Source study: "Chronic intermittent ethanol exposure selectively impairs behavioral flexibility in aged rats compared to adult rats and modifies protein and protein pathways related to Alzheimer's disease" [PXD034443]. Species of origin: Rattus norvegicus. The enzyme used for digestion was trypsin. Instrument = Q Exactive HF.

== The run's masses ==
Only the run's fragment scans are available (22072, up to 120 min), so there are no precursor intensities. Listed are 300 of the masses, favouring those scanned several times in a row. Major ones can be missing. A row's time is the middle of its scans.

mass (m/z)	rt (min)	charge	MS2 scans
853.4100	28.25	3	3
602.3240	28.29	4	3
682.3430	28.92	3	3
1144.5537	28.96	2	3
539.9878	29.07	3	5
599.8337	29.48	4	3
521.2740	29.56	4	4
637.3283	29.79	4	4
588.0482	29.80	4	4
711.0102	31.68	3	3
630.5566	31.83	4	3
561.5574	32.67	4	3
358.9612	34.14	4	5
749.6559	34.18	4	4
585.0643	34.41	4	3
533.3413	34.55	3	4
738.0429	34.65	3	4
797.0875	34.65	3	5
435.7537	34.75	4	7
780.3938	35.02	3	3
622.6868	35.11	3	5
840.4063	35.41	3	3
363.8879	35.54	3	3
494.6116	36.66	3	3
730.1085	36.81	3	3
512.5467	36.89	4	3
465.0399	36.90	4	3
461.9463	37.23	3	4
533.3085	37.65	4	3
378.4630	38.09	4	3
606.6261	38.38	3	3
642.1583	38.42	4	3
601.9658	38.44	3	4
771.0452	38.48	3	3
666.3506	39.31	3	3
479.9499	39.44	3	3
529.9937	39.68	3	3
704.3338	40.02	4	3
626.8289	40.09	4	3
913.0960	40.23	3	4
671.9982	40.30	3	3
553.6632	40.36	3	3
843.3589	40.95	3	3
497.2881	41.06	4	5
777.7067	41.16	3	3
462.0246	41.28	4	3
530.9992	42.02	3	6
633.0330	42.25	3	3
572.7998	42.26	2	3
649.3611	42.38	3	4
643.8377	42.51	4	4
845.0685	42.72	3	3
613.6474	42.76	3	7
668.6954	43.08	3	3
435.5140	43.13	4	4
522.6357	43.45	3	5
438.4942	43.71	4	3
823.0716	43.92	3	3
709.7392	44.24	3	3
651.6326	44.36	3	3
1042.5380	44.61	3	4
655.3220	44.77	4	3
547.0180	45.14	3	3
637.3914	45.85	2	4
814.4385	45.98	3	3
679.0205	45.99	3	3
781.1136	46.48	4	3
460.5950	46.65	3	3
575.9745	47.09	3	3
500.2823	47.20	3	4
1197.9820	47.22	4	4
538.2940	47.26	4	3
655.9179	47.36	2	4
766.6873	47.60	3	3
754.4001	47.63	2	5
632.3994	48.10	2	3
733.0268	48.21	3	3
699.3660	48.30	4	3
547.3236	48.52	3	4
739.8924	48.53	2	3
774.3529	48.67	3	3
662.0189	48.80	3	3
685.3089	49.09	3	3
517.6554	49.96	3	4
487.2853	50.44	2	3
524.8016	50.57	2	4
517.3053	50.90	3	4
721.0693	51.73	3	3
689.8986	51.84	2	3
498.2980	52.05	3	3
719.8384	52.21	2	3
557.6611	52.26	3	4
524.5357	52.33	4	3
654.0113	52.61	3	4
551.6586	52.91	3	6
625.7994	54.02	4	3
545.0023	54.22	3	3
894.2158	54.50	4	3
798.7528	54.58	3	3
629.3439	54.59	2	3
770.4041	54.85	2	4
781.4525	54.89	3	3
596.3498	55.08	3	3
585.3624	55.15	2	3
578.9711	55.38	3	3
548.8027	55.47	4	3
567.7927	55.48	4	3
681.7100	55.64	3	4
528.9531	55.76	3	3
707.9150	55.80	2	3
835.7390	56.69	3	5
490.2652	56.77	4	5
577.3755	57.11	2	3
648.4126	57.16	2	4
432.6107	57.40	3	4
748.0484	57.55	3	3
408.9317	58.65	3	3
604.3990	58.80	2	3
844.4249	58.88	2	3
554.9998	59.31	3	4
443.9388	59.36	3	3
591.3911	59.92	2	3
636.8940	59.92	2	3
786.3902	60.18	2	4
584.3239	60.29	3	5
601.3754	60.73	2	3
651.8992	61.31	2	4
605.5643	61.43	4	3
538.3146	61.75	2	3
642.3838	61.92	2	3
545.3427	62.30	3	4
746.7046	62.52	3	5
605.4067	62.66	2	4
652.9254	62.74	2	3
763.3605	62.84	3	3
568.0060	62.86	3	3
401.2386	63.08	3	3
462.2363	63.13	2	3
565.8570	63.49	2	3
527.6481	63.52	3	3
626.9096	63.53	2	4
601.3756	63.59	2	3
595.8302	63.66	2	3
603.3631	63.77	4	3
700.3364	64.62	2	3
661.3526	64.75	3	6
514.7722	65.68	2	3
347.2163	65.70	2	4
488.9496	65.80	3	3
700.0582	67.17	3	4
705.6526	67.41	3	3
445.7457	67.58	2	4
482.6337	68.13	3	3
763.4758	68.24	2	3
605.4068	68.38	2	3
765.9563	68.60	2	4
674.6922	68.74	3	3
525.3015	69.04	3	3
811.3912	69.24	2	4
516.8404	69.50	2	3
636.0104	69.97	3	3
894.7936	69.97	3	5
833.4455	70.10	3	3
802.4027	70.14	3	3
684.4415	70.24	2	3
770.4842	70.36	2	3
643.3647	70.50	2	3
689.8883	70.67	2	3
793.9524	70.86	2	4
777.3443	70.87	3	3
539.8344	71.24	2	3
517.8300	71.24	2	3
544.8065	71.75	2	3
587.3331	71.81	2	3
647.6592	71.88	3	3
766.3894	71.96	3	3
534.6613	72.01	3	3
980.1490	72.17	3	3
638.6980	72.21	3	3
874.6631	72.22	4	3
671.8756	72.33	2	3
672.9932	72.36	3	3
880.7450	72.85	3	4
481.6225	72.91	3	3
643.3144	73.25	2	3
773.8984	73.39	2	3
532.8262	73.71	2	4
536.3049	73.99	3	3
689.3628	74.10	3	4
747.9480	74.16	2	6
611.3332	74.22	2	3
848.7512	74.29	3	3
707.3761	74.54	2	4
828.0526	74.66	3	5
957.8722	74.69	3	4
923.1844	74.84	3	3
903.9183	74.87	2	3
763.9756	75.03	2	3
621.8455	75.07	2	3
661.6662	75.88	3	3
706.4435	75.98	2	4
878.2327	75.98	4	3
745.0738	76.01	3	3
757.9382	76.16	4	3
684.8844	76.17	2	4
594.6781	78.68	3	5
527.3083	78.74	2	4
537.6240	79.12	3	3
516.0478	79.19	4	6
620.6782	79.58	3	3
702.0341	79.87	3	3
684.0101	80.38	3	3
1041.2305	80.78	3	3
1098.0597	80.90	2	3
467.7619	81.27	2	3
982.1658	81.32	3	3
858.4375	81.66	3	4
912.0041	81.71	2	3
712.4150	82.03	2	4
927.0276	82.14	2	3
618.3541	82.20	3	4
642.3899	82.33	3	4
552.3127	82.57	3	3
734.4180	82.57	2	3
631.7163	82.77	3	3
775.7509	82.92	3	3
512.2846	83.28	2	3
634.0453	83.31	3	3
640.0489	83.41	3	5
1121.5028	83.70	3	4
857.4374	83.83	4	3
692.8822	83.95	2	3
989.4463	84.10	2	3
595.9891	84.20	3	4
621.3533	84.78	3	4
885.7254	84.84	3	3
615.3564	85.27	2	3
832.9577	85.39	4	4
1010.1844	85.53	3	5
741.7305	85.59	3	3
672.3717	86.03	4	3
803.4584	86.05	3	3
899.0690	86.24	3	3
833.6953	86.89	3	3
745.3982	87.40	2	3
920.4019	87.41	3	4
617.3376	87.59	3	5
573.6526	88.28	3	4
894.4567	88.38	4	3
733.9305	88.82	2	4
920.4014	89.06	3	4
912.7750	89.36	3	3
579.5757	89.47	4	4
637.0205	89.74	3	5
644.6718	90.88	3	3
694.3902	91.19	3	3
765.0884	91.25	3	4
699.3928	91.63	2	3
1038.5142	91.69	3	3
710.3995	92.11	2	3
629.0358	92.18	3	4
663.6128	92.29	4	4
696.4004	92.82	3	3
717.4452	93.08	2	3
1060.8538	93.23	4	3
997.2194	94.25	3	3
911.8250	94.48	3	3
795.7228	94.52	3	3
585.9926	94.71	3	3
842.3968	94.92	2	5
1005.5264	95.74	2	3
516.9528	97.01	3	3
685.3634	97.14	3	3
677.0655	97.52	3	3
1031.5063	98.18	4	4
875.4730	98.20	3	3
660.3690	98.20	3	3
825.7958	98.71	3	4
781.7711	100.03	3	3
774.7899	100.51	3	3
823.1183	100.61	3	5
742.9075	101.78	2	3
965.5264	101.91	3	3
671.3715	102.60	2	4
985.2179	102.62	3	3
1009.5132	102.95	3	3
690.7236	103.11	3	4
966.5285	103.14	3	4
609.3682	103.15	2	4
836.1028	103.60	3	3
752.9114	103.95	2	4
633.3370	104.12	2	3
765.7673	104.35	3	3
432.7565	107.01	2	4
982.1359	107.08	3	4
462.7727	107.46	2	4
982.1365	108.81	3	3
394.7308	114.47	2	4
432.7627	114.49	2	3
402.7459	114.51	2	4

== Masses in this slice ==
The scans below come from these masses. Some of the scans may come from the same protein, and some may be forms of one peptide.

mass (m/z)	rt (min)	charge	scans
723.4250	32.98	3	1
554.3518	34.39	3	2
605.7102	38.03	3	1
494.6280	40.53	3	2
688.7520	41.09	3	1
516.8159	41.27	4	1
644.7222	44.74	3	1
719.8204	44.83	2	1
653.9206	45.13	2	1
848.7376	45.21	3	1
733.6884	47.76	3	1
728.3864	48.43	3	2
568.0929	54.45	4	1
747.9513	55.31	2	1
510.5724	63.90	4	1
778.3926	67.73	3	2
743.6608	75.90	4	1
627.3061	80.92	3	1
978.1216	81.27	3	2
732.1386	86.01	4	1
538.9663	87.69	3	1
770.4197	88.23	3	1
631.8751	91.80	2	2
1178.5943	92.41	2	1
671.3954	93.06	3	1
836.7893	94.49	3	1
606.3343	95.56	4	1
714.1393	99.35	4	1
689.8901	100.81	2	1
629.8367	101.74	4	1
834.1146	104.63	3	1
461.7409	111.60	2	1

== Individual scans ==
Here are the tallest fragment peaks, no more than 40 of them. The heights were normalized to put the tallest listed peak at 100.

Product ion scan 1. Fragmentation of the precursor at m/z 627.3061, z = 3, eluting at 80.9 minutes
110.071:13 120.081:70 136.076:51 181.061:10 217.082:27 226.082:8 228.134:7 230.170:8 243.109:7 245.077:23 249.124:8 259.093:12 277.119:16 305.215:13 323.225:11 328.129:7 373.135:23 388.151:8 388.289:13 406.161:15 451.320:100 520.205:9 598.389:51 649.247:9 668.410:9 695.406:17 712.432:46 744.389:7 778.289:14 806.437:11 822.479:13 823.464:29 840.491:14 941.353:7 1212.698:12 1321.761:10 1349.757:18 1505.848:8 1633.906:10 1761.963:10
Top hit: DEQFEEYVQNFK[TMTpro], probability 99%
Matched peaks:
| m/z | ion |
|---|---|
| 120.081 | Imm-F |
| 136.076 | Imm-Y |
| 217.082 | a2 |
| 228.134 | int. VQ |
| 243.109 | int. QN |
| 245.077 | b2 |
| 249.124 | int. FE-CO |
| 259.093 | int. EE |
| 277.119 | int. FE |
| 305.215 | cleaved tag |
| 373.135 | b3 |
| 388.151 | int. FEE-H2O |
| 406.161 | int. FEE |
| 451.320 | y1 |
| 520.205 | b4 |
| 598.389 | y2 |
| 649.247 | b5 |
| 695.406 | y3-NH3 |
| 712.432 | y3 |
| 778.289 | b6 |
| 822.479 | y4-H2O |
| 823.464 | y4-NH3 |
| 840.491 | y4 |
| 941.353 | b7 |

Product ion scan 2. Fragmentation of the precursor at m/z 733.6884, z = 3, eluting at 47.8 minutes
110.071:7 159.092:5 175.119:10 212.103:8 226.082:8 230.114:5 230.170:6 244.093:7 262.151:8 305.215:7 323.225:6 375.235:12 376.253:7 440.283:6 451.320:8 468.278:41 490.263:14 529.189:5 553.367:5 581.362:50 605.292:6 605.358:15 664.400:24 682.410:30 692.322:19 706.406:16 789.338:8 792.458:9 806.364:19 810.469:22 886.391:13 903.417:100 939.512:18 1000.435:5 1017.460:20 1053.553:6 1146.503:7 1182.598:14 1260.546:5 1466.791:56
Top hit: [TMTpro]-YITQENENPNSDDISR, probability 99%
Matched peaks:
| m/z | ion |
|---|---|
| 175.119 | y1 |
| 212.103 | int. NP |
| 226.082 | int. EN-H2O |
| 230.114 | int. TQ |
| 244.093 | int. EN |
| 262.151 | y2 |
| 305.215 | cleaved tag |
| 375.235 | y3 |
| 440.283 | a1 |
| 468.278 | b1 |
| 490.263 | y4 |
| 529.189 | int. PNSDD |
| 553.367 | a2 |
| 581.362 | b2 |
| 605.292 | y5 |
| 664.400 | b3-H2O |
| 682.410 | b3 |
| 692.322 | y6 |
| 789.338 | y7-NH3 |
| 792.458 | b4-H2O |
| 806.364 | y7 |
| 810.469 | b4 |
| 886.391 | y8-NH3 |
| 903.417 | y8 |
| 939.512 | b5 |
| 1000.435 | y9-NH3 |
| 1017.460 | y9 |
| 1053.553 | b6 |
| 1146.503 | y10 |
| 1182.598 | b7 |
| 1260.546 | y11 |

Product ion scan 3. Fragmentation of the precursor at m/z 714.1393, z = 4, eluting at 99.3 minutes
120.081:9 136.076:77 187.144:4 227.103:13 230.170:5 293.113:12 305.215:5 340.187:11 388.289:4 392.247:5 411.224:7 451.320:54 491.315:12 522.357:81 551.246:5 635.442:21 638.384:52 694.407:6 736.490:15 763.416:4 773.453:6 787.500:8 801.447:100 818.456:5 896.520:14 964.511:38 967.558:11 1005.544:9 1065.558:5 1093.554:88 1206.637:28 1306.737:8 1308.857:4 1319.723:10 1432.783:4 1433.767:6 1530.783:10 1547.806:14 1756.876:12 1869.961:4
Top hit: [TMTpro]-SVFYYEILNNPELAC[Carbamidomethyl]TLAK[TMTpro], probability 99%
Matched peaks:
| m/z | ion |
|---|---|
| 120.081 | Imm-F |
| 136.076 | Imm-Y |
| 227.103 | int. PE |
| 293.113 | int. YE |
| 305.215 | cleaved tag |
| 340.187 | int. PEL |
| 392.247 | b1 |
| 411.224 | int. PELA |
| 451.320 | y1 |
| 491.315 | b2 |
| 522.357 | y2 |
| 635.442 | y3 |
| 638.384 | b3 |
| 736.490 | y4 |
| 773.453 | a4 |
| 801.447 | b4 |
| 896.520 | y5 |
| 964.511 | b5 |
| 967.558 | y6 |
| 1065.558 | a6 |
| 1093.554 | b6 |
| 1206.637 | b7 |
| 1306.737 | y9 |
| 1319.723 | b8 |
| 1433.767 | b9 |
| 1530.783 | b10-NH3 |
| 1547.806 | b10 |
| 1756.876 | b12-NH3 |
| 1869.961 | b13-NH3 |

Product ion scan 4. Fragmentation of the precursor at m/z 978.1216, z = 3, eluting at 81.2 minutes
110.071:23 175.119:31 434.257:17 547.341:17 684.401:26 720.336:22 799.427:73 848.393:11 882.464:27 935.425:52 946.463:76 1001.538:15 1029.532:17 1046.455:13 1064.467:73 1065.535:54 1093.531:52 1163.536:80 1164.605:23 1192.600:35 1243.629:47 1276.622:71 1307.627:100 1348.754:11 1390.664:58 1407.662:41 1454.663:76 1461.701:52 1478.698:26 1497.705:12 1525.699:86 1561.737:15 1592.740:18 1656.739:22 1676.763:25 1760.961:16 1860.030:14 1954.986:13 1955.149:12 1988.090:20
Top hit: [TMTpro]-ELHDM[Oxidation]FVDM[Oxidation]AMLVESQGEMIDR, probability 99%
Matched peaks:
| m/z | ion |
|---|---|
| 110.071 | Imm-H |
| 175.119 | y1 |
| 434.257 | b1 |
| 547.341 | b2 |
| 684.401 | b3 |
| 720.336 | y6 |
| 799.427 | b4 |
| 848.393 | y7 |
| 882.464 | b5-CH4SO |
| 935.425 | y8 |
| 946.463 | b5 |
| 1029.532 | b6-CH4SO |
| 1046.455 | y9-H2O |
| 1064.467 | y9 |
| 1065.535 | a6 |
| 1093.531 | b6 |
| 1163.536 | y10 |
| 1164.605 | a7 |
| 1192.600 | b7 |
| 1243.629 | b8-CH4SO |
| 1276.622 | y11 |
| 1307.627 | b8 |
| 1390.664 | b9-CH4SO |
| 1407.662 | y12 |
| 1454.663 | b9 |
| 1461.701 | b10-CH4SO |
| 1478.698 | y13 |
| 1497.705 | a10 |
| 1525.699 | b10 |
| 1561.737 | y14-CH4SO |
| 1592.740 | b11-CH4SO |
| 1656.739 | b11 |
| 1676.763 | y15-CH4SO |

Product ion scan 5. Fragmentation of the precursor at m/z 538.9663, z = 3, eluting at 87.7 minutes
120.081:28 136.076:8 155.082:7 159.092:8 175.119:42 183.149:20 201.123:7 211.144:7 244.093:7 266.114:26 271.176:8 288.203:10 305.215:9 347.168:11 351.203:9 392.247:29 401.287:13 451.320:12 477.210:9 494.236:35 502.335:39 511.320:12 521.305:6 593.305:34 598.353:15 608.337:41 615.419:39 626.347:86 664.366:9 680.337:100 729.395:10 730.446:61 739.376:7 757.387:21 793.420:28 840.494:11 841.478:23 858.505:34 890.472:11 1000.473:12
Top hit: [TMTpro]-SFSMQDLTLIR, probability 99%
Matched peaks:
| m/z | ion |
|---|---|
| 120.081 | Imm-F |
| 175.119 | y1 |
| 244.093 | int. QD |
| 271.176 | y2-NH3 |
| 288.203 | y2 |
| 305.215 | cleaved tag |
| 392.247 | b1 |
| 401.287 | y3 |
| 502.335 | y4 |
| 511.320 | a2 |
| 521.305 | b2-H2O |
| 598.353 | a3 |
| 608.337 | b3-H2O |
| 615.419 | y5 |
| 626.347 | b3 |
| 729.395 | a4 |
| 730.446 | y6 |
| 739.376 | b4-H2O |
| 757.387 | b4 |
| 840.494 | y7-H2O |
| 841.478 | y7-NH3 |
| 858.505 | y7 |
| 1000.473 | b6 |

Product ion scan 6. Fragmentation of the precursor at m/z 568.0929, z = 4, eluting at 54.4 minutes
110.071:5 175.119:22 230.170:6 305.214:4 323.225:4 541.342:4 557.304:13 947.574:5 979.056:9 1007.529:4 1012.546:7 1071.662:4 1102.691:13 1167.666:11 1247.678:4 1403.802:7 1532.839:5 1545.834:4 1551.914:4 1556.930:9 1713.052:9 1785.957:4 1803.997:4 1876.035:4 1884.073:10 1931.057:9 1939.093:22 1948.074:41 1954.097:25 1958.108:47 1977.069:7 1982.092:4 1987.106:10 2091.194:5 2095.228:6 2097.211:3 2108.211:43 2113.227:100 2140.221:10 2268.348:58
Top hit: [TMTpro]-K[TMTpro]EWDLK[TMTpro]PVADR, probability 99%
Matched peaks:
| m/z | ion |
|---|---|
| 175.119 | y1 |
| 305.214 | cleaved tag |
| 557.304 | y5 |
| 1102.691 | y7 |
| 1167.666 | b4 |
| 1403.802 | y9 |
| 1532.839 | y10 |
| 1713.052 | b6 |
| 2095.228 | b10 |

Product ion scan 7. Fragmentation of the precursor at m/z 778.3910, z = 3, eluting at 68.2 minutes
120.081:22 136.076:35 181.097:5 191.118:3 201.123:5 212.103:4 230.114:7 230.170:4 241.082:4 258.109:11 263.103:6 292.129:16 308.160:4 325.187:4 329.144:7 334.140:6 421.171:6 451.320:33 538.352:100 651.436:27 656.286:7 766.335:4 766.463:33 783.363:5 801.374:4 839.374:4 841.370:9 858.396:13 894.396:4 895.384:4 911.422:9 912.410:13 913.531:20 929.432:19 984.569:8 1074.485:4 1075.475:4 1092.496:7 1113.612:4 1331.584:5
Top hit: QTIENSQGAYQEAFDISK[TMTpro], probability 99%
Matched peaks:
| m/z | ion |
|---|---|
| 120.081 | Imm-F |
| 136.076 | Imm-Y |
| 201.123 | int. IS |
| 212.103 | b2-H2O |
| 230.114 | b2 |
| 258.109 | int. QE |
| 263.103 | int. FD |
| 292.129 | int. YQ |
| 325.187 | b3-H2O |
| 329.144 | int. QEA |
| 334.140 | int. AFD |
| 421.171 | int. YQE |
| 451.320 | y1 |
| 538.352 | y2 |
| 651.436 | y3 |
| 656.286 | b6-NH3 |
| 766.463 | y4 |
| 783.363 | b7-H2O |
| 801.374 | b7 |
| 841.370 | b8-NH3 |
| 858.396 | b8 |
| 911.422 | b9-H2O |
| 912.410 | b9-NH3 |
| 913.531 | y5 |
| 929.432 | b9 |
| 984.569 | y6 |
| 1074.485 | b10-H2O |
| 1075.475 | b10-NH3 |
| 1092.496 | b10 |
| 1113.612 | y7 |
| 1331.584 | b12-H2O |

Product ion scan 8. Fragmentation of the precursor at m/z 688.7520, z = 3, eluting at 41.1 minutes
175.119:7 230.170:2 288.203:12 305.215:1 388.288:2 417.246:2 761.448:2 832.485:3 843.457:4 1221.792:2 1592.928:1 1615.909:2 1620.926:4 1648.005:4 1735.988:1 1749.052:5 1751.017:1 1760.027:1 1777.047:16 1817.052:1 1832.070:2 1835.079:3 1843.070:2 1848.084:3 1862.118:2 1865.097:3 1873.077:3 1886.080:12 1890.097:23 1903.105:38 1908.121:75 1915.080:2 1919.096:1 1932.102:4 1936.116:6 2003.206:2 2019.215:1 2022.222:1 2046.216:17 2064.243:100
Top hit: [TMTpro]-K[TMTpro]LSQRPTVEELR, probability 90%
Matched peaks:
| m/z | ion |
|---|---|
| 175.119 | y1 |
| 288.203 | y2 |
| 305.215 | cleaved tag |
| 417.246 | y3 |
| 843.457 | y7 |
| 1221.792 | b5 |
| 1648.005 | b9 |
| 1749.052 | a10 |
| 1760.027 | b10-NH3 |
| 1777.047 | b10 |
| 2064.243 | p |

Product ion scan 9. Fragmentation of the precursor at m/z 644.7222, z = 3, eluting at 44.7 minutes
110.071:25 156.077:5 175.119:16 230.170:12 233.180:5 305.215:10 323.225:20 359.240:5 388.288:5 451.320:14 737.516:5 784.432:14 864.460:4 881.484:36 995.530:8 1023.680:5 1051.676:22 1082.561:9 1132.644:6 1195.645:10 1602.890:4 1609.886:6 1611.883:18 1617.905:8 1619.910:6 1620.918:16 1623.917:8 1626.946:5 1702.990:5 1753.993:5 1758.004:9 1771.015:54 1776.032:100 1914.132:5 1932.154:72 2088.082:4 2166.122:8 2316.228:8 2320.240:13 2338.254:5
Top hit: [TMTpro]-K[TMTpro]LSNPPQAEAIR, probability 99%
Matched peaks:
| m/z | ion |
|---|---|
| 175.119 | y1 |
| 305.215 | cleaved tag |
| 359.240 | y3 |
| 737.516 | b1 |
| 784.432 | y7 |
| 864.460 | y8-NH3 |
| 881.484 | y8 |
| 995.530 | y9 |
| 1023.680 | a4 |
| 1051.676 | b4 |
| 1082.561 | y10 |
| 1195.645 | y11 |
| 1626.946 | b10-H2O |
| 1932.154 | p |

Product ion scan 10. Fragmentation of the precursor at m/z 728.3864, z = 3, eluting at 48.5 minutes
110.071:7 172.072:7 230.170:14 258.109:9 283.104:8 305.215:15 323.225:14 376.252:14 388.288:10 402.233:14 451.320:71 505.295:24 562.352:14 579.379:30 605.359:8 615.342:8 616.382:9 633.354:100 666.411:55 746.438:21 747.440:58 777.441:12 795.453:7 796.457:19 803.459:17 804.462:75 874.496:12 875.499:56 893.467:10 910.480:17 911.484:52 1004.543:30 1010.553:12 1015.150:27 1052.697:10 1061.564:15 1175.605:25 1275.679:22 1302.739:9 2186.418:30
Top hit: [TMTpro]-AEQLGAEGNVDESQK[TMTpro], probability 99%
Matched peaks:
| m/z | ion |
|---|---|
| 172.072 | int. GN |
| 258.109 | int. EQ |
| 305.215 | cleaved tag |
| 376.252 | b1 |
| 451.320 | y1 |
| 505.295 | b2 |
| 562.352 | y2-NH3 |
| 579.379 | y2 |
| 605.359 | a3 |
| 615.342 | b3-H2O |
| 633.354 | b3 |
| 666.411 | y3 |
| 746.438 | b4 |
| 777.441 | y4-H2O |
| 795.453 | y4 |
| 803.459 | b5 |
| 874.496 | b6 |
| 910.480 | y5 |

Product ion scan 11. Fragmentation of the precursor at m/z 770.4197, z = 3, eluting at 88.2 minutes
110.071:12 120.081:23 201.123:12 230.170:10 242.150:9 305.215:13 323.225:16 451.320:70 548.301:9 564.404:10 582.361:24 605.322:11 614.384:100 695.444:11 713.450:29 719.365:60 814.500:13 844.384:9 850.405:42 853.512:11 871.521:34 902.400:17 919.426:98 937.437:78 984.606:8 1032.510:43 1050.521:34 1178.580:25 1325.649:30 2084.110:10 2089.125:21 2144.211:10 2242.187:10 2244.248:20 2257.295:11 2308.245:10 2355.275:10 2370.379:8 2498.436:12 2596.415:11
Top hit: [TMTpro]-DAGGNMSIQFLGTVYK[TMTpro], probability 99%
Matched peaks:
| m/z | ion |
|---|---|
| 120.081 | Imm-F |
| 201.123 | int. SI |
| 242.150 | int. IQ |
| 305.215 | cleaved tag |
| 451.320 | y1 |
| 548.301 | b3 |
| 605.322 | b4 |
| 614.384 | y2 |
| 695.444 | y3-H2O |
| 713.450 | y3 |
| 719.365 | b5 |
| 814.500 | y4 |
| 850.405 | b6 |
| 853.512 | y5-H2O |
| 871.521 | y5 |
| 919.426 | b7-H2O |
| 937.437 | b7 |
| 984.606 | y6 |
| 1032.510 | b8-H2O |
| 1050.521 | b8 |
| 1178.580 | b9 |
| 1325.649 | b10 |

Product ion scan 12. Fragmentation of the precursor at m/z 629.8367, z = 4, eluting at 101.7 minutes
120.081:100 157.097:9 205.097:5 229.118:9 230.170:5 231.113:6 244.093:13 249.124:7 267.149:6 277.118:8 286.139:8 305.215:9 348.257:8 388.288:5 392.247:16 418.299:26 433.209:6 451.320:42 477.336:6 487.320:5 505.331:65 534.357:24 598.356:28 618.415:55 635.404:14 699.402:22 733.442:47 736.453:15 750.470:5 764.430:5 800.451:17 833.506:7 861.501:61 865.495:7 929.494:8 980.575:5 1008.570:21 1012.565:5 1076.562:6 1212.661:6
Top hit: [TMTpro]-SLIDQFFGVEFETTM[Oxidation]K[TMTpro], probability 99%
Matched peaks:
| m/z | ion |
|---|---|
| 120.081 | Imm-F |
| 157.097 | int. GV |
| 205.097 | int. FG |
| 229.118 | int. ID |
| 244.093 | int. DQ |
| 249.124 | int. EF-CO |
| 277.118 | int. EF |
| 286.139 | int. GVE |
| 305.215 | cleaved tag |
| 392.247 | b1 |
| 433.209 | int. FGVE |
| 451.320 | y1 |
| 477.336 | a2 |
| 487.320 | b2-H2O |
| 505.331 | b2 |
| 534.357 | y2-CH4SO |
| 598.356 | y2 |
| 618.415 | b3 |
| 635.404 | y3-CH4SO |
| 699.402 | y3 |
| 733.442 | b4 |
| 736.453 | y4-CH4SO |
| 800.451 | y4 |
| 833.506 | a5 |
| 861.501 | b5 |
| 865.495 | y5-CH4SO |
| 929.494 | y5 |
| 980.575 | a6 |
| 1008.570 | b6 |
| 1012.565 | y6-CH4SO |
| 1076.562 | y6 |
| 1212.661 | b8 |

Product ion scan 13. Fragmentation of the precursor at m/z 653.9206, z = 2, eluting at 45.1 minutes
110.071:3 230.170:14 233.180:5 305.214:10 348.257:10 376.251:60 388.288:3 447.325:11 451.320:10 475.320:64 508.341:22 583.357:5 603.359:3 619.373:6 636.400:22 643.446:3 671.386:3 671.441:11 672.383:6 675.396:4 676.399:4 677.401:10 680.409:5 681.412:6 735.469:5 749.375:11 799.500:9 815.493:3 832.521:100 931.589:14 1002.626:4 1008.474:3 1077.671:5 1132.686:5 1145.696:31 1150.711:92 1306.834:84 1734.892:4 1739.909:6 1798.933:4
Top hit: [TMTpro]-AVPVQGK[TMTpro], probability 99%
Matched peaks:
| m/z | ion |
|---|---|
| 305.214 | cleaved tag |
| 348.257 | a1 |
| 376.251 | b1 |
| 447.325 | a2 |
| 451.320 | y1 |
| 475.320 | b2 |
| 508.341 | y2 |
| 619.373 | y3-NH3 |
| 636.400 | y3 |
| 643.446 | a4 |
| 671.441 | b4 |
| 735.469 | y4 |
| 799.500 | b5 |
| 815.493 | y5-NH3 |
| 832.521 | y5 |
| 931.589 | y6 |
| 1306.834 | p |

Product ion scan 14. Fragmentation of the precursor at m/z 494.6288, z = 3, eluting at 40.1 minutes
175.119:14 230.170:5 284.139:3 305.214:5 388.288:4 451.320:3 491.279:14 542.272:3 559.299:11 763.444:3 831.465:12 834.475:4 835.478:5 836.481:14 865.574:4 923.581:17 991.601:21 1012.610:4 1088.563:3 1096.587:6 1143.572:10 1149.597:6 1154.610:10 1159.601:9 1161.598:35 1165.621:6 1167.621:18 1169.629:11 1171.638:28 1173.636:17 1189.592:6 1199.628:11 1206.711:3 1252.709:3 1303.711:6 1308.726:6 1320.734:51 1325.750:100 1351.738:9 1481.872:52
Top hit: [TMTpro]-ADK[TMTpro]PWTR, probability 99%
Matched peaks:
| m/z | ion |
|---|---|
| 175.119 | y1 |
| 305.214 | cleaved tag |
| 491.279 | b2 |
| 542.272 | y4-NH3 |
| 559.299 | y4 |
| 923.581 | b3 |
| 991.601 | y5 |
| 1206.711 | b5 |
| 1481.872 | p |

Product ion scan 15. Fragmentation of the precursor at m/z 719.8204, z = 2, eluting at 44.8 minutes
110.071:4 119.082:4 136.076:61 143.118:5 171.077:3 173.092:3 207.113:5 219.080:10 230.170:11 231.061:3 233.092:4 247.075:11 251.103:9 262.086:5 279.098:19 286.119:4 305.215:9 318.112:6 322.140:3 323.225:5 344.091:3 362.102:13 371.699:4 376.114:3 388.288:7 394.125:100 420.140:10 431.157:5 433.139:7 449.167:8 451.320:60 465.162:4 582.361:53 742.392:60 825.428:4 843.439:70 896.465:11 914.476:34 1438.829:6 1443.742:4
Top hit: YDDMATC[Carbamidomethyl]MK[TMTpro], probability 99%
Matched peaks:
| m/z | ion |
|---|---|
| 136.076 | Imm-Y |
| 173.092 | int. AT |
| 219.080 | int. DM-CO |
| 231.061 | int. DD |
| 247.075 | int. DM |
| 251.103 | a2 |
| 262.086 | int. TC[Carbamidomethyl] |
| 279.098 | b2 |
| 305.215 | cleaved tag |
| 318.112 | int. DMA |
| 362.102 | int. DDM |
| 376.114 | b3-H2O |
| 394.125 | b3 |
| 433.139 | int. DDMA |
| 451.320 | y1 |
| 582.361 | y2 |
| 742.392 | y3 |
| 825.428 | y4-H2O |
| 843.439 | y4 |
| 896.465 | y5-H2O |
| 914.476 | y5 |

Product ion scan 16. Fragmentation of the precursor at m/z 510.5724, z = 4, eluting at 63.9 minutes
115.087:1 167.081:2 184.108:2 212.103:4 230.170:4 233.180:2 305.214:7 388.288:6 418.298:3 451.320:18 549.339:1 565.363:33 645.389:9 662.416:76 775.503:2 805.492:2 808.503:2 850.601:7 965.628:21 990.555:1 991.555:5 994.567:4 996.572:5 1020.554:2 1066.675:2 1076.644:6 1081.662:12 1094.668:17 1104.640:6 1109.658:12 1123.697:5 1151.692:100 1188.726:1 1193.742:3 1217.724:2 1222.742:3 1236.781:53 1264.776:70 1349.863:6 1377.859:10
Top hit: [TMTpro]-LK[TMTpro]DEGLLPNK[TMTpro], probability 99%
Matched peaks:
| m/z | ion |
|---|---|
| 184.108 | int. PN-CO |
| 212.103 | int. PN |
| 305.214 | cleaved tag |
| 418.298 | b1 |
| 451.320 | y1 |
| 565.363 | y2 |
| 645.389 | y3-NH3 |
| 662.416 | y3 |
| 775.503 | y4 |
| 850.601 | b2 |
| 965.628 | b3 |
| 1066.675 | a4 |
| 1094.668 | b4 |
| 1123.697 | a5 |
| 1151.692 | b5 |
| 1236.781 | a6 |
| 1264.776 | b6 |
| 1349.863 | a7 |
| 1377.859 | b7 |

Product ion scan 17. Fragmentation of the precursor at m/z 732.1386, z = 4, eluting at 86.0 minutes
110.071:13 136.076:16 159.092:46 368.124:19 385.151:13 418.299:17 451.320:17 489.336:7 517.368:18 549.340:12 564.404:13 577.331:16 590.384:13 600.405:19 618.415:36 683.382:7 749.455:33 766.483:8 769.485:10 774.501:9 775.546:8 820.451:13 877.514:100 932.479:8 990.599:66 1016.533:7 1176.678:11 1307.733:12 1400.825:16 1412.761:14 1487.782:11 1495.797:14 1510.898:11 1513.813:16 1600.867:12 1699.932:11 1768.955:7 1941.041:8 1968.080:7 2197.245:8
Top hit: [TMTpro]-LATPTYGDLNHLVSATM[Oxidation]SGVTTSLR, probability 90%
Matched peaks:
| m/z | ion |
|---|---|
| 110.071 | Imm-H |
| 136.076 | Imm-Y |
| 418.299 | b1 |
| 489.336 | b2 |
| 577.331 | y5 |
| 590.384 | b3 |
| 820.451 | y8 |
| 1487.782 | b11 |
| 1600.867 | b12 |
| 1699.932 | b13 |
| 1768.955 | b14-H2O |
| 1941.041 | b16-H2O |

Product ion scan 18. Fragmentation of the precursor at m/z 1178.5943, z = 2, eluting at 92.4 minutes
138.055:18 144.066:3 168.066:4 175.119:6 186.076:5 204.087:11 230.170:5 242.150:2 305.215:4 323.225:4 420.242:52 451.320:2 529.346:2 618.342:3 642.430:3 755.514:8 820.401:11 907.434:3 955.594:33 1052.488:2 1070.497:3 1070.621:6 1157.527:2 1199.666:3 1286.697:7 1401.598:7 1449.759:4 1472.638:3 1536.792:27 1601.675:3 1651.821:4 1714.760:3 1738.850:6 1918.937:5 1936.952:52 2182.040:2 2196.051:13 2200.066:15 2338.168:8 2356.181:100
Top hit: [TMTpro]-DPTSDSYSEDAELLLQIR, probability 99%
Matched peaks:
| m/z | ion |
|---|---|
| 175.119 | y1 |
| 242.150 | int. LQ |
| 305.215 | cleaved tag |
| 420.242 | b1 |
| 529.346 | y4 |
| 618.342 | b3 |
| 642.430 | y5 |
| 755.514 | y6 |
| 820.401 | b5 |
| 907.434 | b6 |
| 955.594 | y8 |
| 1052.488 | b7-H2O |
| 1070.497 | b7 |
| 1070.621 | y9 |
| 1157.527 | b8 |
| 1199.666 | y10 |
| 1286.697 | y11 |
| 1401.598 | b10 |
| 1449.759 | y12 |
| 1472.638 | b11 |
| 1536.792 | y13 |
| 1601.675 | b12 |
| 1651.821 | y14 |
| 1714.760 | b13 |
| 1738.850 | y15 |
| 1918.937 | y17-H2O |
| 1936.952 | y17 |
| 2356.181 | p |

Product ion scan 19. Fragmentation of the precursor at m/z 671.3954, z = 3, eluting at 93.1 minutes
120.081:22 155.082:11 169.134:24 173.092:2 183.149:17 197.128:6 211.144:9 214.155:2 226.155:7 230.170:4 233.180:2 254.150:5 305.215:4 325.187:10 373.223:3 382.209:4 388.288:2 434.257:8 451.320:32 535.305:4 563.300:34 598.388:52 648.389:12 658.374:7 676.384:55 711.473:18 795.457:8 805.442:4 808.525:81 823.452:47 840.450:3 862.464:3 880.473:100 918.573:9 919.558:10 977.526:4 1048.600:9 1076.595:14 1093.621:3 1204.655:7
Top hit: [TMTpro]-EEIFGPVQPLFK[TMTpro], probability 99%
Matched peaks:
| m/z | ion |
|---|---|
| 120.081 | Imm-F |
| 155.082 | int. GP |
| 169.134 | int. PV-CO |
| 183.149 | int. PL-CO |
| 197.128 | int. PV |
| 211.144 | int. PL |
| 254.150 | int. GPV |
| 305.215 | cleaved tag |
| 325.187 | int. PVQ |
| 382.209 | int. GPVQ |
| 434.257 | b1 |
| 451.320 | y1 |
| 535.305 | a2 |
| 563.300 | b2 |
| 598.388 | y2 |
| 648.389 | a3 |
| 658.374 | b3-H2O |
| 676.384 | b3 |
| 711.473 | y3 |
| 795.457 | a4 |
| 805.442 | b4-H2O |
| 808.525 | y4 |
| 823.452 | b4 |
| 862.464 | b5-H2O |
| 880.473 | b5 |
| 919.558 | y5-NH3 |
| 977.526 | b6 |
| 1048.600 | a7 |
| 1076.595 | b7 |
| 1204.655 | b8 |

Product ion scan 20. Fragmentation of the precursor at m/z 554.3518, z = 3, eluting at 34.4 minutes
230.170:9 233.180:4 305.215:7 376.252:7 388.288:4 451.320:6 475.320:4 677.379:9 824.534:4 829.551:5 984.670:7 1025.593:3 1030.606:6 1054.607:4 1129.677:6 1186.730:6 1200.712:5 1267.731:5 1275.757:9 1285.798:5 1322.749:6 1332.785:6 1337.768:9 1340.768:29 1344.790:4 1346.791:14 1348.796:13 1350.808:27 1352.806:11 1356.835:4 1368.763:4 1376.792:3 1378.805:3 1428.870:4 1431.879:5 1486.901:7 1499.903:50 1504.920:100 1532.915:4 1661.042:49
Top hit: [TMTpro]-AVSDTK[TMTpro]K[TMTpro], probability 90%
Matched peaks:
| m/z | ion |
|---|---|
| 305.215 | cleaved tag |
| 376.252 | b1 |
| 451.320 | y1 |
| 475.320 | b2 |
| 677.379 | b4 |
| 984.670 | y3 |
| 1186.730 | y5 |
| 1285.798 | y6 |
| 1661.042 | p |

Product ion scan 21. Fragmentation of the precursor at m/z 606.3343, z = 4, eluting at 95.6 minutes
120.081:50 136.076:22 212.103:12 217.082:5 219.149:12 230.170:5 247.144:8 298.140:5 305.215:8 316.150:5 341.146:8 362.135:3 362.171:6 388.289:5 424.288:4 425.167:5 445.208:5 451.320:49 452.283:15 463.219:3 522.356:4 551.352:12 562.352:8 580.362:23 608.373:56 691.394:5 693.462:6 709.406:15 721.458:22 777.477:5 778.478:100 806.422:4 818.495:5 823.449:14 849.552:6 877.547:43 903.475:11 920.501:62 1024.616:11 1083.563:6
Top hit: [TMTpro]-FVGLGVFVDTYPNEEK[TMTpro], probability 99%
Matched peaks:
| m/z | ion |
|---|---|
| 120.081 | Imm-F |
| 136.076 | Imm-Y |
| 212.103 | int. PN |
| 217.082 | int. DT |
| 219.149 | int. VF-CO |
| 247.144 | int. VF |
| 298.140 | int. VDT-H2O |
| 305.215 | cleaved tag |
| 316.150 | int. VDT |
| 341.146 | int. PNE |
| 362.171 | int. FVD |
| 424.288 | a1 |
| 451.320 | y1 |
| 452.283 | b1 |
| 463.219 | int. FVDT |
| 551.352 | b2 |
| 562.352 | y2-H2O |
| 580.362 | y2 |
| 608.373 | b3 |
| 691.394 | y3-H2O |
| 693.462 | a4 |
| 709.406 | y3 |
| 721.458 | b4 |
| 778.478 | b5 |
| 806.422 | y4-NH3 |
| 823.449 | y4 |
| 849.552 | a6 |
| 877.547 | b6 |
| 903.475 | y5-NH3 |
| 920.501 | y5 |
| 1024.616 | b7 |
| 1083.563 | y6 |

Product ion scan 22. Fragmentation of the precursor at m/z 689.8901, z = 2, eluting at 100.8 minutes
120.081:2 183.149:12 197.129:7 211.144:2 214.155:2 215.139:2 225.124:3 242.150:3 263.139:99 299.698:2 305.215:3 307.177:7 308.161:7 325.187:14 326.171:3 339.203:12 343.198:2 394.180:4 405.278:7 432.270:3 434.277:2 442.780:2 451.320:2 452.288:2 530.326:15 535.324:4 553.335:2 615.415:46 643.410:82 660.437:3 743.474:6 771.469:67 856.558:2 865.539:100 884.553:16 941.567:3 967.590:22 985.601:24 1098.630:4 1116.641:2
Top hit: [TMTpro]-QPIQITMPF, probability 99%
Matched peaks:
| m/z | ion |
|---|---|
| 120.081 | Imm-F |
| 183.149 | int. PI-CO |
| 197.129 | int. IT-H2O |
| 211.144 | int. PI |
| 214.155 | int. IQ-CO |
| 215.139 | int. IT |
| 242.150 | int. IQ |
| 263.139 | y2 |
| 305.215 | cleaved tag |
| 325.187 | int. QIT-H2O |
| 339.203 | int. PIQ |
| 343.198 | int. QIT |
| 394.180 | y3 |
| 405.278 | a1 |
| 452.288 | int. PIQI |
| 530.326 | b2 |
| 553.335 | int. PIQIT |
| 615.415 | a3 |
| 643.410 | b3 |
| 743.474 | a4 |
| 771.469 | b4 |
| 856.558 | a5 |
| 884.553 | b5 |
| 967.590 | b6-H2O |
| 985.601 | b6 |
| 1098.630 | b7-H2O |
| 1116.641 | b7 |

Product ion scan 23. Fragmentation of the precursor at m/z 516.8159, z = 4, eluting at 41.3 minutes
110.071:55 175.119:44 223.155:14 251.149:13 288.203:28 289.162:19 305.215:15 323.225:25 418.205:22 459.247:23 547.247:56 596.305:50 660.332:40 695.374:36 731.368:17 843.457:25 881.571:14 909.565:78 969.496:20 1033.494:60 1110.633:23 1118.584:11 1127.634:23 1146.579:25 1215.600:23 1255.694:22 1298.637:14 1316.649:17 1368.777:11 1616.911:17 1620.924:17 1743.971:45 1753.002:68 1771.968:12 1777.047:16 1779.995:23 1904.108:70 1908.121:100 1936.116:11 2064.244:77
Same neutral mass as scan 8, at another charge and at about the same time. Shared peaks include that scan's b10, y1, y2 and y7.
Top hit: [TMTpro]-K[TMTpro]LSQRPTVEELR, probability 90%
Matched peaks:
| m/z | ion |
|---|---|
| 175.119 | y1 |
| 288.203 | y2 |
| 305.215 | cleaved tag |
| 843.457 | y7 |
| 1777.047 | b10 |
| 2064.244 | p |

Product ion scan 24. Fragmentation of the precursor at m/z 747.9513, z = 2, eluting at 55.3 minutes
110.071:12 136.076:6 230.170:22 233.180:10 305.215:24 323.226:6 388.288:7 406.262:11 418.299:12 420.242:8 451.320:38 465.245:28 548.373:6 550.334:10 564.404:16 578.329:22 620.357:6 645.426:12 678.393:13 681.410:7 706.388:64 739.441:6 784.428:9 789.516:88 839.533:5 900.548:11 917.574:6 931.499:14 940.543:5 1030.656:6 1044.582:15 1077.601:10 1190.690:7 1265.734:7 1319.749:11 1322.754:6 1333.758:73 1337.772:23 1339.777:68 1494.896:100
Top hit: [TMTpro]-C[Carbamidomethyl]IQPQLK[TMTpro], probability 99%
Matched peaks:
| m/z | ion |
|---|---|
| 305.215 | cleaved tag |
| 451.320 | y1 |
| 465.245 | b1 |
| 550.334 | a2 |
| 564.404 | y2 |
| 578.329 | b2 |
| 678.393 | a3 |
| 706.388 | b3 |
| 739.441 | p-NH3^2 |
| 789.516 | y4 |
| 900.548 | y5-NH3 |
| 917.574 | y5 |
| 931.499 | b5 |
| 1030.656 | y6 |
| 1044.582 | b6 |
| 1494.896 | p |

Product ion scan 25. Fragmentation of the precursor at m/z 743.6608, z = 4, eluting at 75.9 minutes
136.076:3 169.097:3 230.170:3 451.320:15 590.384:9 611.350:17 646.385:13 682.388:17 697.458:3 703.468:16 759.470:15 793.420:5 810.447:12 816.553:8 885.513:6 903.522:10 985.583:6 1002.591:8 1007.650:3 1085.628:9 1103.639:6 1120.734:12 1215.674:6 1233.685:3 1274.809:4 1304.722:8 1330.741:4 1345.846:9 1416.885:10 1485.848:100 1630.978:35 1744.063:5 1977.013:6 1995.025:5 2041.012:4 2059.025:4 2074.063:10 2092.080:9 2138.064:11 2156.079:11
Top hit: [TMTpro]-ATLLLPPTLM[Oxidation]AASSEDDIDRRPIR, probability 60%
Matched peaks:
| m/z | ion |
|---|---|
| 590.384 | b3 |
| 697.458 | y5 |
| 703.468 | b4 |
| 816.553 | b5 |
| 1995.025 | y18-CH4SO |
| 2041.012 | y18-H2O |
| 2059.025 | y18 |
| 2092.080 | y19-CH4SO |
| 2138.064 | y19-H2O |
| 2156.079 | y19 |
Another precursor seems to contribute: [TMTpro]-VNQIGSVTEAIQAC[Carbamidomethyl]K[TMTpro]/3 at m/z 742.75, with y1 451.320, y2 611.350, b3 646.385, y3 682.388, b4 759.470, y4 810.447, b6 903.522, b7 1002.591, b8 1103.639

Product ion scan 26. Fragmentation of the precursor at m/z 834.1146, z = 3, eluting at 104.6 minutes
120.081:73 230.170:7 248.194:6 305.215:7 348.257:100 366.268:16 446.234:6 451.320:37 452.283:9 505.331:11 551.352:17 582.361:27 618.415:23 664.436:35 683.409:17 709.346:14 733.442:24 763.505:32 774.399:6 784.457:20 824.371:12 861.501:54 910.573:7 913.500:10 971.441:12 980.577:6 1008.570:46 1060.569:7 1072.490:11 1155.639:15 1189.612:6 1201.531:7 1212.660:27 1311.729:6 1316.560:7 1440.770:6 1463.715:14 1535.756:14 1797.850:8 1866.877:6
Compared with scan 12, this peptide measures about 16.00 Da lighter. Shared peaks include scan 12's b2, b3, b4, b5, b6, b8 and y1. Shifted by that mass: scan 12's y2 to 582.361, y3 to 683.409, y4 to 784.457, y5 to 913.500, y6 to 1060.569.
Top hit: [TMTpro]-SLIDQFFGVEFETTMK[TMTpro], probability 99%
Matched peaks:
| m/z | ion |
|---|---|
| 120.081 | Imm-F |
| 305.215 | cleaved tag |
| 451.320 | y1 |
| 505.331 | b2 |
| 582.361 | y2 |
| 618.415 | b3 |
| 683.409 | y3 |
| 733.442 | b4 |
| 784.457 | y4 |
| 861.501 | b5 |
| 913.500 | y5 |
| 980.577 | a6 |
| 1008.570 | b6 |
| 1060.569 | y6 |
| 1155.639 | b7 |
| 1189.612 | y7 |
| 1212.660 | b8 |
| 1311.729 | b9 |
| 1440.770 | b10 |

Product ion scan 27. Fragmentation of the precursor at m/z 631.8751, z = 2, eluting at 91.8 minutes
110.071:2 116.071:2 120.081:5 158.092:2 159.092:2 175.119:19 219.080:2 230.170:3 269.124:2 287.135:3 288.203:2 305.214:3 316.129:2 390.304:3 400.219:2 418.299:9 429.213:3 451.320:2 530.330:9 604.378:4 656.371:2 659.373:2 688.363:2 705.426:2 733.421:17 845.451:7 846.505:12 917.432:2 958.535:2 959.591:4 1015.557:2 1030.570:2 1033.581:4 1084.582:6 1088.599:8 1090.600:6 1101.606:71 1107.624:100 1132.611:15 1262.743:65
Top hit: [TMTpro]-LWELLER, probability 99%
Matched peaks:
| m/z | ion |
|---|---|
| 158.092 | y1-NH3 |
| 159.092 | Imm-W |
| 175.119 | y1 |
| 287.135 | y2-NH3 |
| 305.214 | cleaved tag |
| 390.304 | a1 |
| 400.219 | y3-NH3 |
| 418.299 | b1 |
| 429.213 | int. WEL |
| 530.330 | y4 |
| 604.378 | b2 |
| 659.373 | y5 |
| 705.426 | a3 |
| 733.421 | b3 |
| 845.451 | y6 |
| 846.505 | b4 |
| 959.591 | b5 |
| 1262.743 | p |

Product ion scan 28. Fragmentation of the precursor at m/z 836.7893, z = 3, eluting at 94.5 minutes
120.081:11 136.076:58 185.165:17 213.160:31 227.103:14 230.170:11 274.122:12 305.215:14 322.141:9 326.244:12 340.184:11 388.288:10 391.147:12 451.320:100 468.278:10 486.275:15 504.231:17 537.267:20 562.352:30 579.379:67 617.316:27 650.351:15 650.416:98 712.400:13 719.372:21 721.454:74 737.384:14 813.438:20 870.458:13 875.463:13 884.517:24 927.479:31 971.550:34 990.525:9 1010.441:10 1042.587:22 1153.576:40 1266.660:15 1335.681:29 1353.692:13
Top hit: VLIC[Carbamidomethyl]MPVGGPELSLASYAAQK[TMTpro], probability 99%
Matched peaks:
| m/z | ion |
|---|---|
| 136.076 | Imm-Y |
| 185.165 | a2 |
| 213.160 | b2 |
| 227.103 | int. PE |
| 274.122 | int. IC[Carbamidomethyl] |
| 305.215 | cleaved tag |
| 322.141 | int. ASY |
| 326.244 | b3 |
| 451.320 | y1 |
| 486.275 | b4 |
| 537.267 | int. PVGGPE |
| 562.352 | y2-NH3 |
| 579.379 | y2 |
| 617.316 | b5 |
| 650.416 | y3 |
| 721.454 | y4 |
| 813.438 | b7 |
| 870.458 | b8 |
| 884.517 | y5 |
| 927.479 | b9 |
| 971.550 | y6 |
| 1042.587 | y7 |
| 1153.576 | b11 |
| 1266.660 | b12 |
| 1335.681 | b13-H2O |
| 1353.692 | b13 |

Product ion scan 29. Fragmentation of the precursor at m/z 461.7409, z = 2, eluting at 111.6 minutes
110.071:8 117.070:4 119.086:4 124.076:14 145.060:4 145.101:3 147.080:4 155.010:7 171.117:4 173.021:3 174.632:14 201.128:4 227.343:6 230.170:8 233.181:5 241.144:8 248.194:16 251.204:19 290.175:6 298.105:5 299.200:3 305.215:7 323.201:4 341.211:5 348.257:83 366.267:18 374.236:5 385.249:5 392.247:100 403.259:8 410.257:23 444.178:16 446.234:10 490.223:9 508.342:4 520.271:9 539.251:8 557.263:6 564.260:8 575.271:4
Top hit: not identified

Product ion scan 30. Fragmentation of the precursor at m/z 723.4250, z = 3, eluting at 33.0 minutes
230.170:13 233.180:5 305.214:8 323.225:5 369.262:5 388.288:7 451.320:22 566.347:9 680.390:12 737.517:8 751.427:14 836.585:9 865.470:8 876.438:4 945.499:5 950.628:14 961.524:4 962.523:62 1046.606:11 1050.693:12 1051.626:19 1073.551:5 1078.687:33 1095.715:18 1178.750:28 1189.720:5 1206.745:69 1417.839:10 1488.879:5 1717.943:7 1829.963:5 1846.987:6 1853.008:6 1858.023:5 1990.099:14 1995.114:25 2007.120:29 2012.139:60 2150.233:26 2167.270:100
Top hit: [TMTpro]-K[TMTpro]VNQQPNANDK[TMTpro], probability 99%
Matched peaks:
| m/z | ion |
|---|---|
| 305.214 | cleaved tag |
| 369.262 | b1^2 |
| 451.320 | y1 |
| 566.347 | y2 |
| 680.390 | y3 |
| 737.517 | b1 |
| 751.427 | y4 |
| 836.585 | b2 |
| 865.470 | y5 |
| 945.499 | y6-NH3 |
| 950.628 | b3 |
| 962.523 | y6 |
| 1050.693 | a4 |
| 1073.551 | y7-NH3 |
| 1078.687 | b4 |
| 1178.750 | a5 |
| 1189.720 | b5-NH3 |
| 1206.745 | b5 |
| 1417.839 | b7 |
| 1488.879 | b8 |
| 1717.943 | b10 |

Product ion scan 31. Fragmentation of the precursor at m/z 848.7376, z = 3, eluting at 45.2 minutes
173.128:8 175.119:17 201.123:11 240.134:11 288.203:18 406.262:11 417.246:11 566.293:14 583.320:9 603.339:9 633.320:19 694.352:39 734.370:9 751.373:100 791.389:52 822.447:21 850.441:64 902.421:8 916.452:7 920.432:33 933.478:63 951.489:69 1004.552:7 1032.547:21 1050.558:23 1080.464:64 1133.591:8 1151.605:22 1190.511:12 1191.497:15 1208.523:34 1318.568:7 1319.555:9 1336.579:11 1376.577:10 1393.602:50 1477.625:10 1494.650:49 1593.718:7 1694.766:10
Top hit: [TMTpro]-TC[Carbamidomethyl]QGVTVTGQQC[Carbamidomethyl]EGTSEEIR, probability 99%
Matched peaks:
| m/z | ion |
|---|---|
| 173.128 | int. VT-CO |
| 175.119 | y1 |
| 201.123 | int. VT |
| 288.203 | y2 |
| 406.262 | b1 |
| 417.246 | y3 |
| 566.293 | b2 |
| 633.320 | y5 |
| 694.352 | b3 |
| 734.370 | y6 |
| 751.373 | b4 |
| 791.389 | y7 |
| 822.447 | a5 |
| 850.441 | b5 |
| 902.421 | y8-H2O |
| 920.432 | y8 |
| 933.478 | b6-H2O |
| 951.489 | b6 |
| 1032.547 | b7-H2O |
| 1050.558 | b7 |
| 1080.464 | y9 |
| 1133.591 | b8-H2O |
| 1151.605 | b8 |
| 1190.511 | y10-H2O |
| 1191.497 | y10-NH3 |
| 1208.523 | y10 |
| 1318.568 | y11-H2O |
| 1319.555 | y11-NH3 |
| 1336.579 | y11 |
| 1376.577 | y12-NH3 |
| 1393.602 | y12 |
| 1477.625 | y13-NH3 |
| 1494.650 | y13 |
| 1593.718 | y14 |
| 1694.766 | y15 |

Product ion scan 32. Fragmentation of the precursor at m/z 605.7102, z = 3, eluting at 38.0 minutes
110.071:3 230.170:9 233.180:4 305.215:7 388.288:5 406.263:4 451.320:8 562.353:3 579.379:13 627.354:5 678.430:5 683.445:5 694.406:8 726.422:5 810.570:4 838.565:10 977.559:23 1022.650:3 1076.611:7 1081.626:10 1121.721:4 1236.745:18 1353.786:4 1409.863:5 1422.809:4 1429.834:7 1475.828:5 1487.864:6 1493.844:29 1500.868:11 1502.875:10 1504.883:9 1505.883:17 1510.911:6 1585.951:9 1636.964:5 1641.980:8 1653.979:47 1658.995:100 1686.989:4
Top hit: [TMTpro]-TK[TMTpro]PSVDQK[TMTpro], probability 99%
Matched peaks:
| m/z | ion |
|---|---|
| 305.215 | cleaved tag |
| 406.263 | b1 |
| 451.320 | y1 |
| 562.353 | y2-NH3 |
| 579.379 | y2 |
| 694.406 | y3 |
| 810.570 | a2 |
| 838.565 | b2 |
| 977.559 | y6 |
| 1022.650 | b4 |
| 1121.721 | b5 |
| 1236.745 | b6 |
| 1409.863 | y7 |

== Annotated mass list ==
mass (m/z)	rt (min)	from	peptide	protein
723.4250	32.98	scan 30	[TMTpro]-K[TMTpro]VNQQPNANDK[TMTpro]	Usp14
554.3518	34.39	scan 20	[TMTpro]-AVSDTK[TMTpro]K[TMTpro]	Stx1b (or a close relative)
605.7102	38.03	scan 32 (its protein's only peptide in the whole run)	[TMTpro]-TK[TMTpro]PSVDQK[TMTpro]	Unc80 (rests on one peptide)
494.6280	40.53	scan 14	[TMTpro]-ADK[TMTpro]PWTR	Phactr1 (or a close relative)
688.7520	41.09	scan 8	[TMTpro]-K[TMTpro]LSQRPTVEELR	Phactr1
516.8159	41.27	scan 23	[TMTpro]-K[TMTpro]LSQRPTVEELR	Phactr1
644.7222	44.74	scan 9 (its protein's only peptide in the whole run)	[TMTpro]-K[TMTpro]LSNPPQAEAIR	Smyd2 (rests on one peptide)
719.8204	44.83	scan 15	YDDMATC[Carbamidomethyl]MK[TMTpro]	Ywhaq
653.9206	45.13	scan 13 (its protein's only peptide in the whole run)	[TMTpro]-AVPVQGK[TMTpro]	Map4 (rests on one peptide)
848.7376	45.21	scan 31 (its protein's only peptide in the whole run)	[TMTpro]-TC[Carbamidomethyl]QGVTVTGQQC[Carbamidomethyl]EGTSEEIR	Adgrb3 (rests on one peptide)
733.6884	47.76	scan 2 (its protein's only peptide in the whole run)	[TMTpro]-YITQENENPNSDDISR	Fstl5 (rests on one peptide)
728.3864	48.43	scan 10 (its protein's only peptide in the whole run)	[TMTpro]-AEQLGAEGNVDESQK[TMTpro]	Luc7l1 (rests on one peptide)
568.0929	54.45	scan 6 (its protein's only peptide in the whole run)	[TMTpro]-K[TMTpro]EWDLK[TMTpro]PVADR	Aldh4a1 (rests on one peptide)
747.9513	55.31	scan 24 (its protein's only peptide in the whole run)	[TMTpro]-C[Carbamidomethyl]IQPQLK[TMTpro]	Slco1c1 (rests on one peptide)
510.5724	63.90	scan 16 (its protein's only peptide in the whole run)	[TMTpro]-LK[TMTpro]DEGLLPNK[TMTpro]	Lcmt1 (rests on one peptide)
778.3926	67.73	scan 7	QTIENSQGAYQEAFDISK[TMTpro]	Ywhaq
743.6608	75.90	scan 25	[TMTpro]-ATLLLPPTLM[Oxidation]AASSEDDIDRRPIR (uncertain)	Phactr1, if the peptide is right
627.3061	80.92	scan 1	DEQFEEYVQNFK[TMTpro]	Amph
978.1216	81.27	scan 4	[TMTpro]-ELHDM[Oxidation]FVDM[Oxidation]AMLVESQGEMIDR	Stx1b
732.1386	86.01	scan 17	[TMTpro]-LATPTYGDLNHLVSATM[Oxidation]SGVTTSLR	Tubb3
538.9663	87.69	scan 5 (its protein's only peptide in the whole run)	[TMTpro]-SFSMQDLTLIR	Reep2 (rests on one peptide)
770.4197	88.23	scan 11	[TMTpro]-DAGGNMSIQFLGTVYK[TMTpro]	Pcca
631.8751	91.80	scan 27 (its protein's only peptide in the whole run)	[TMTpro]-LWELLER	Abcb10 (rests on one peptide)
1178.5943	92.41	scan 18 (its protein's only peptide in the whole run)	[TMTpro]-DPTSDSYSEDAELLLQIR	Sae1 (rests on one peptide)
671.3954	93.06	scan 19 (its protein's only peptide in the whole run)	[TMTpro]-EEIFGPVQPLFK[TMTpro]	Aldh1b1 (rests on one peptide)
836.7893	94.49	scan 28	VLIC[Carbamidomethyl]MPVGGPELSLASYAAQK[TMTpro]	Phactr1
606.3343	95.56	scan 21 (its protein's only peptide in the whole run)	[TMTpro]-FVGLGVFVDTYPNEEK[TMTpro]	Lman2l (rests on one peptide)
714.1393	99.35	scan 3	[TMTpro]-SVFYYEILNNPELAC[Carbamidomethyl]TLAK[TMTpro]	Ywhaq
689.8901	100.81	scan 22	[TMTpro]-QPIQITMPF	Cnrip1
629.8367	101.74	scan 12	[TMTpro]-SLIDQFFGVEFETTM[Oxidation]K[TMTpro]	Usp14
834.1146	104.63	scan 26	[TMTpro]-SLIDQFFGVEFETTMK[TMTpro]	Usp14
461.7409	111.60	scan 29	not assigned	-

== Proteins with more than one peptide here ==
- Scans 3, 7 and 15: 3 peptides of 14-3-3 protein theta (Ywhaq, P68255). These scans cover residues 19-27, 140-157 and 175-193 of its 245 residues.
- Scans 4 and 20: 2 peptides of Syntaxin-1B (Stx1b, P61265). These scans cover residues 210-231 and 246-252 of its 288 residues. 1 of the peptides could also come from a close relative.
- Scans 8, 14, 23 and 28: 3 peptides of Phosphatase and actin regulator 1 (Phactr1, P62024). These scans cover residues 245-265, 503-514 and 538-544 of its 580 residues. 1 of the peptides could also come from a close relative. Scan 25 may belong here too.
- Scans 12, 26 and 30: 2 peptides of Ubiquitin carboxyl-terminal hydrolase (Usp14, Q5U2N2). These scans cover residues 241-256 and 381-391 of its 493 residues.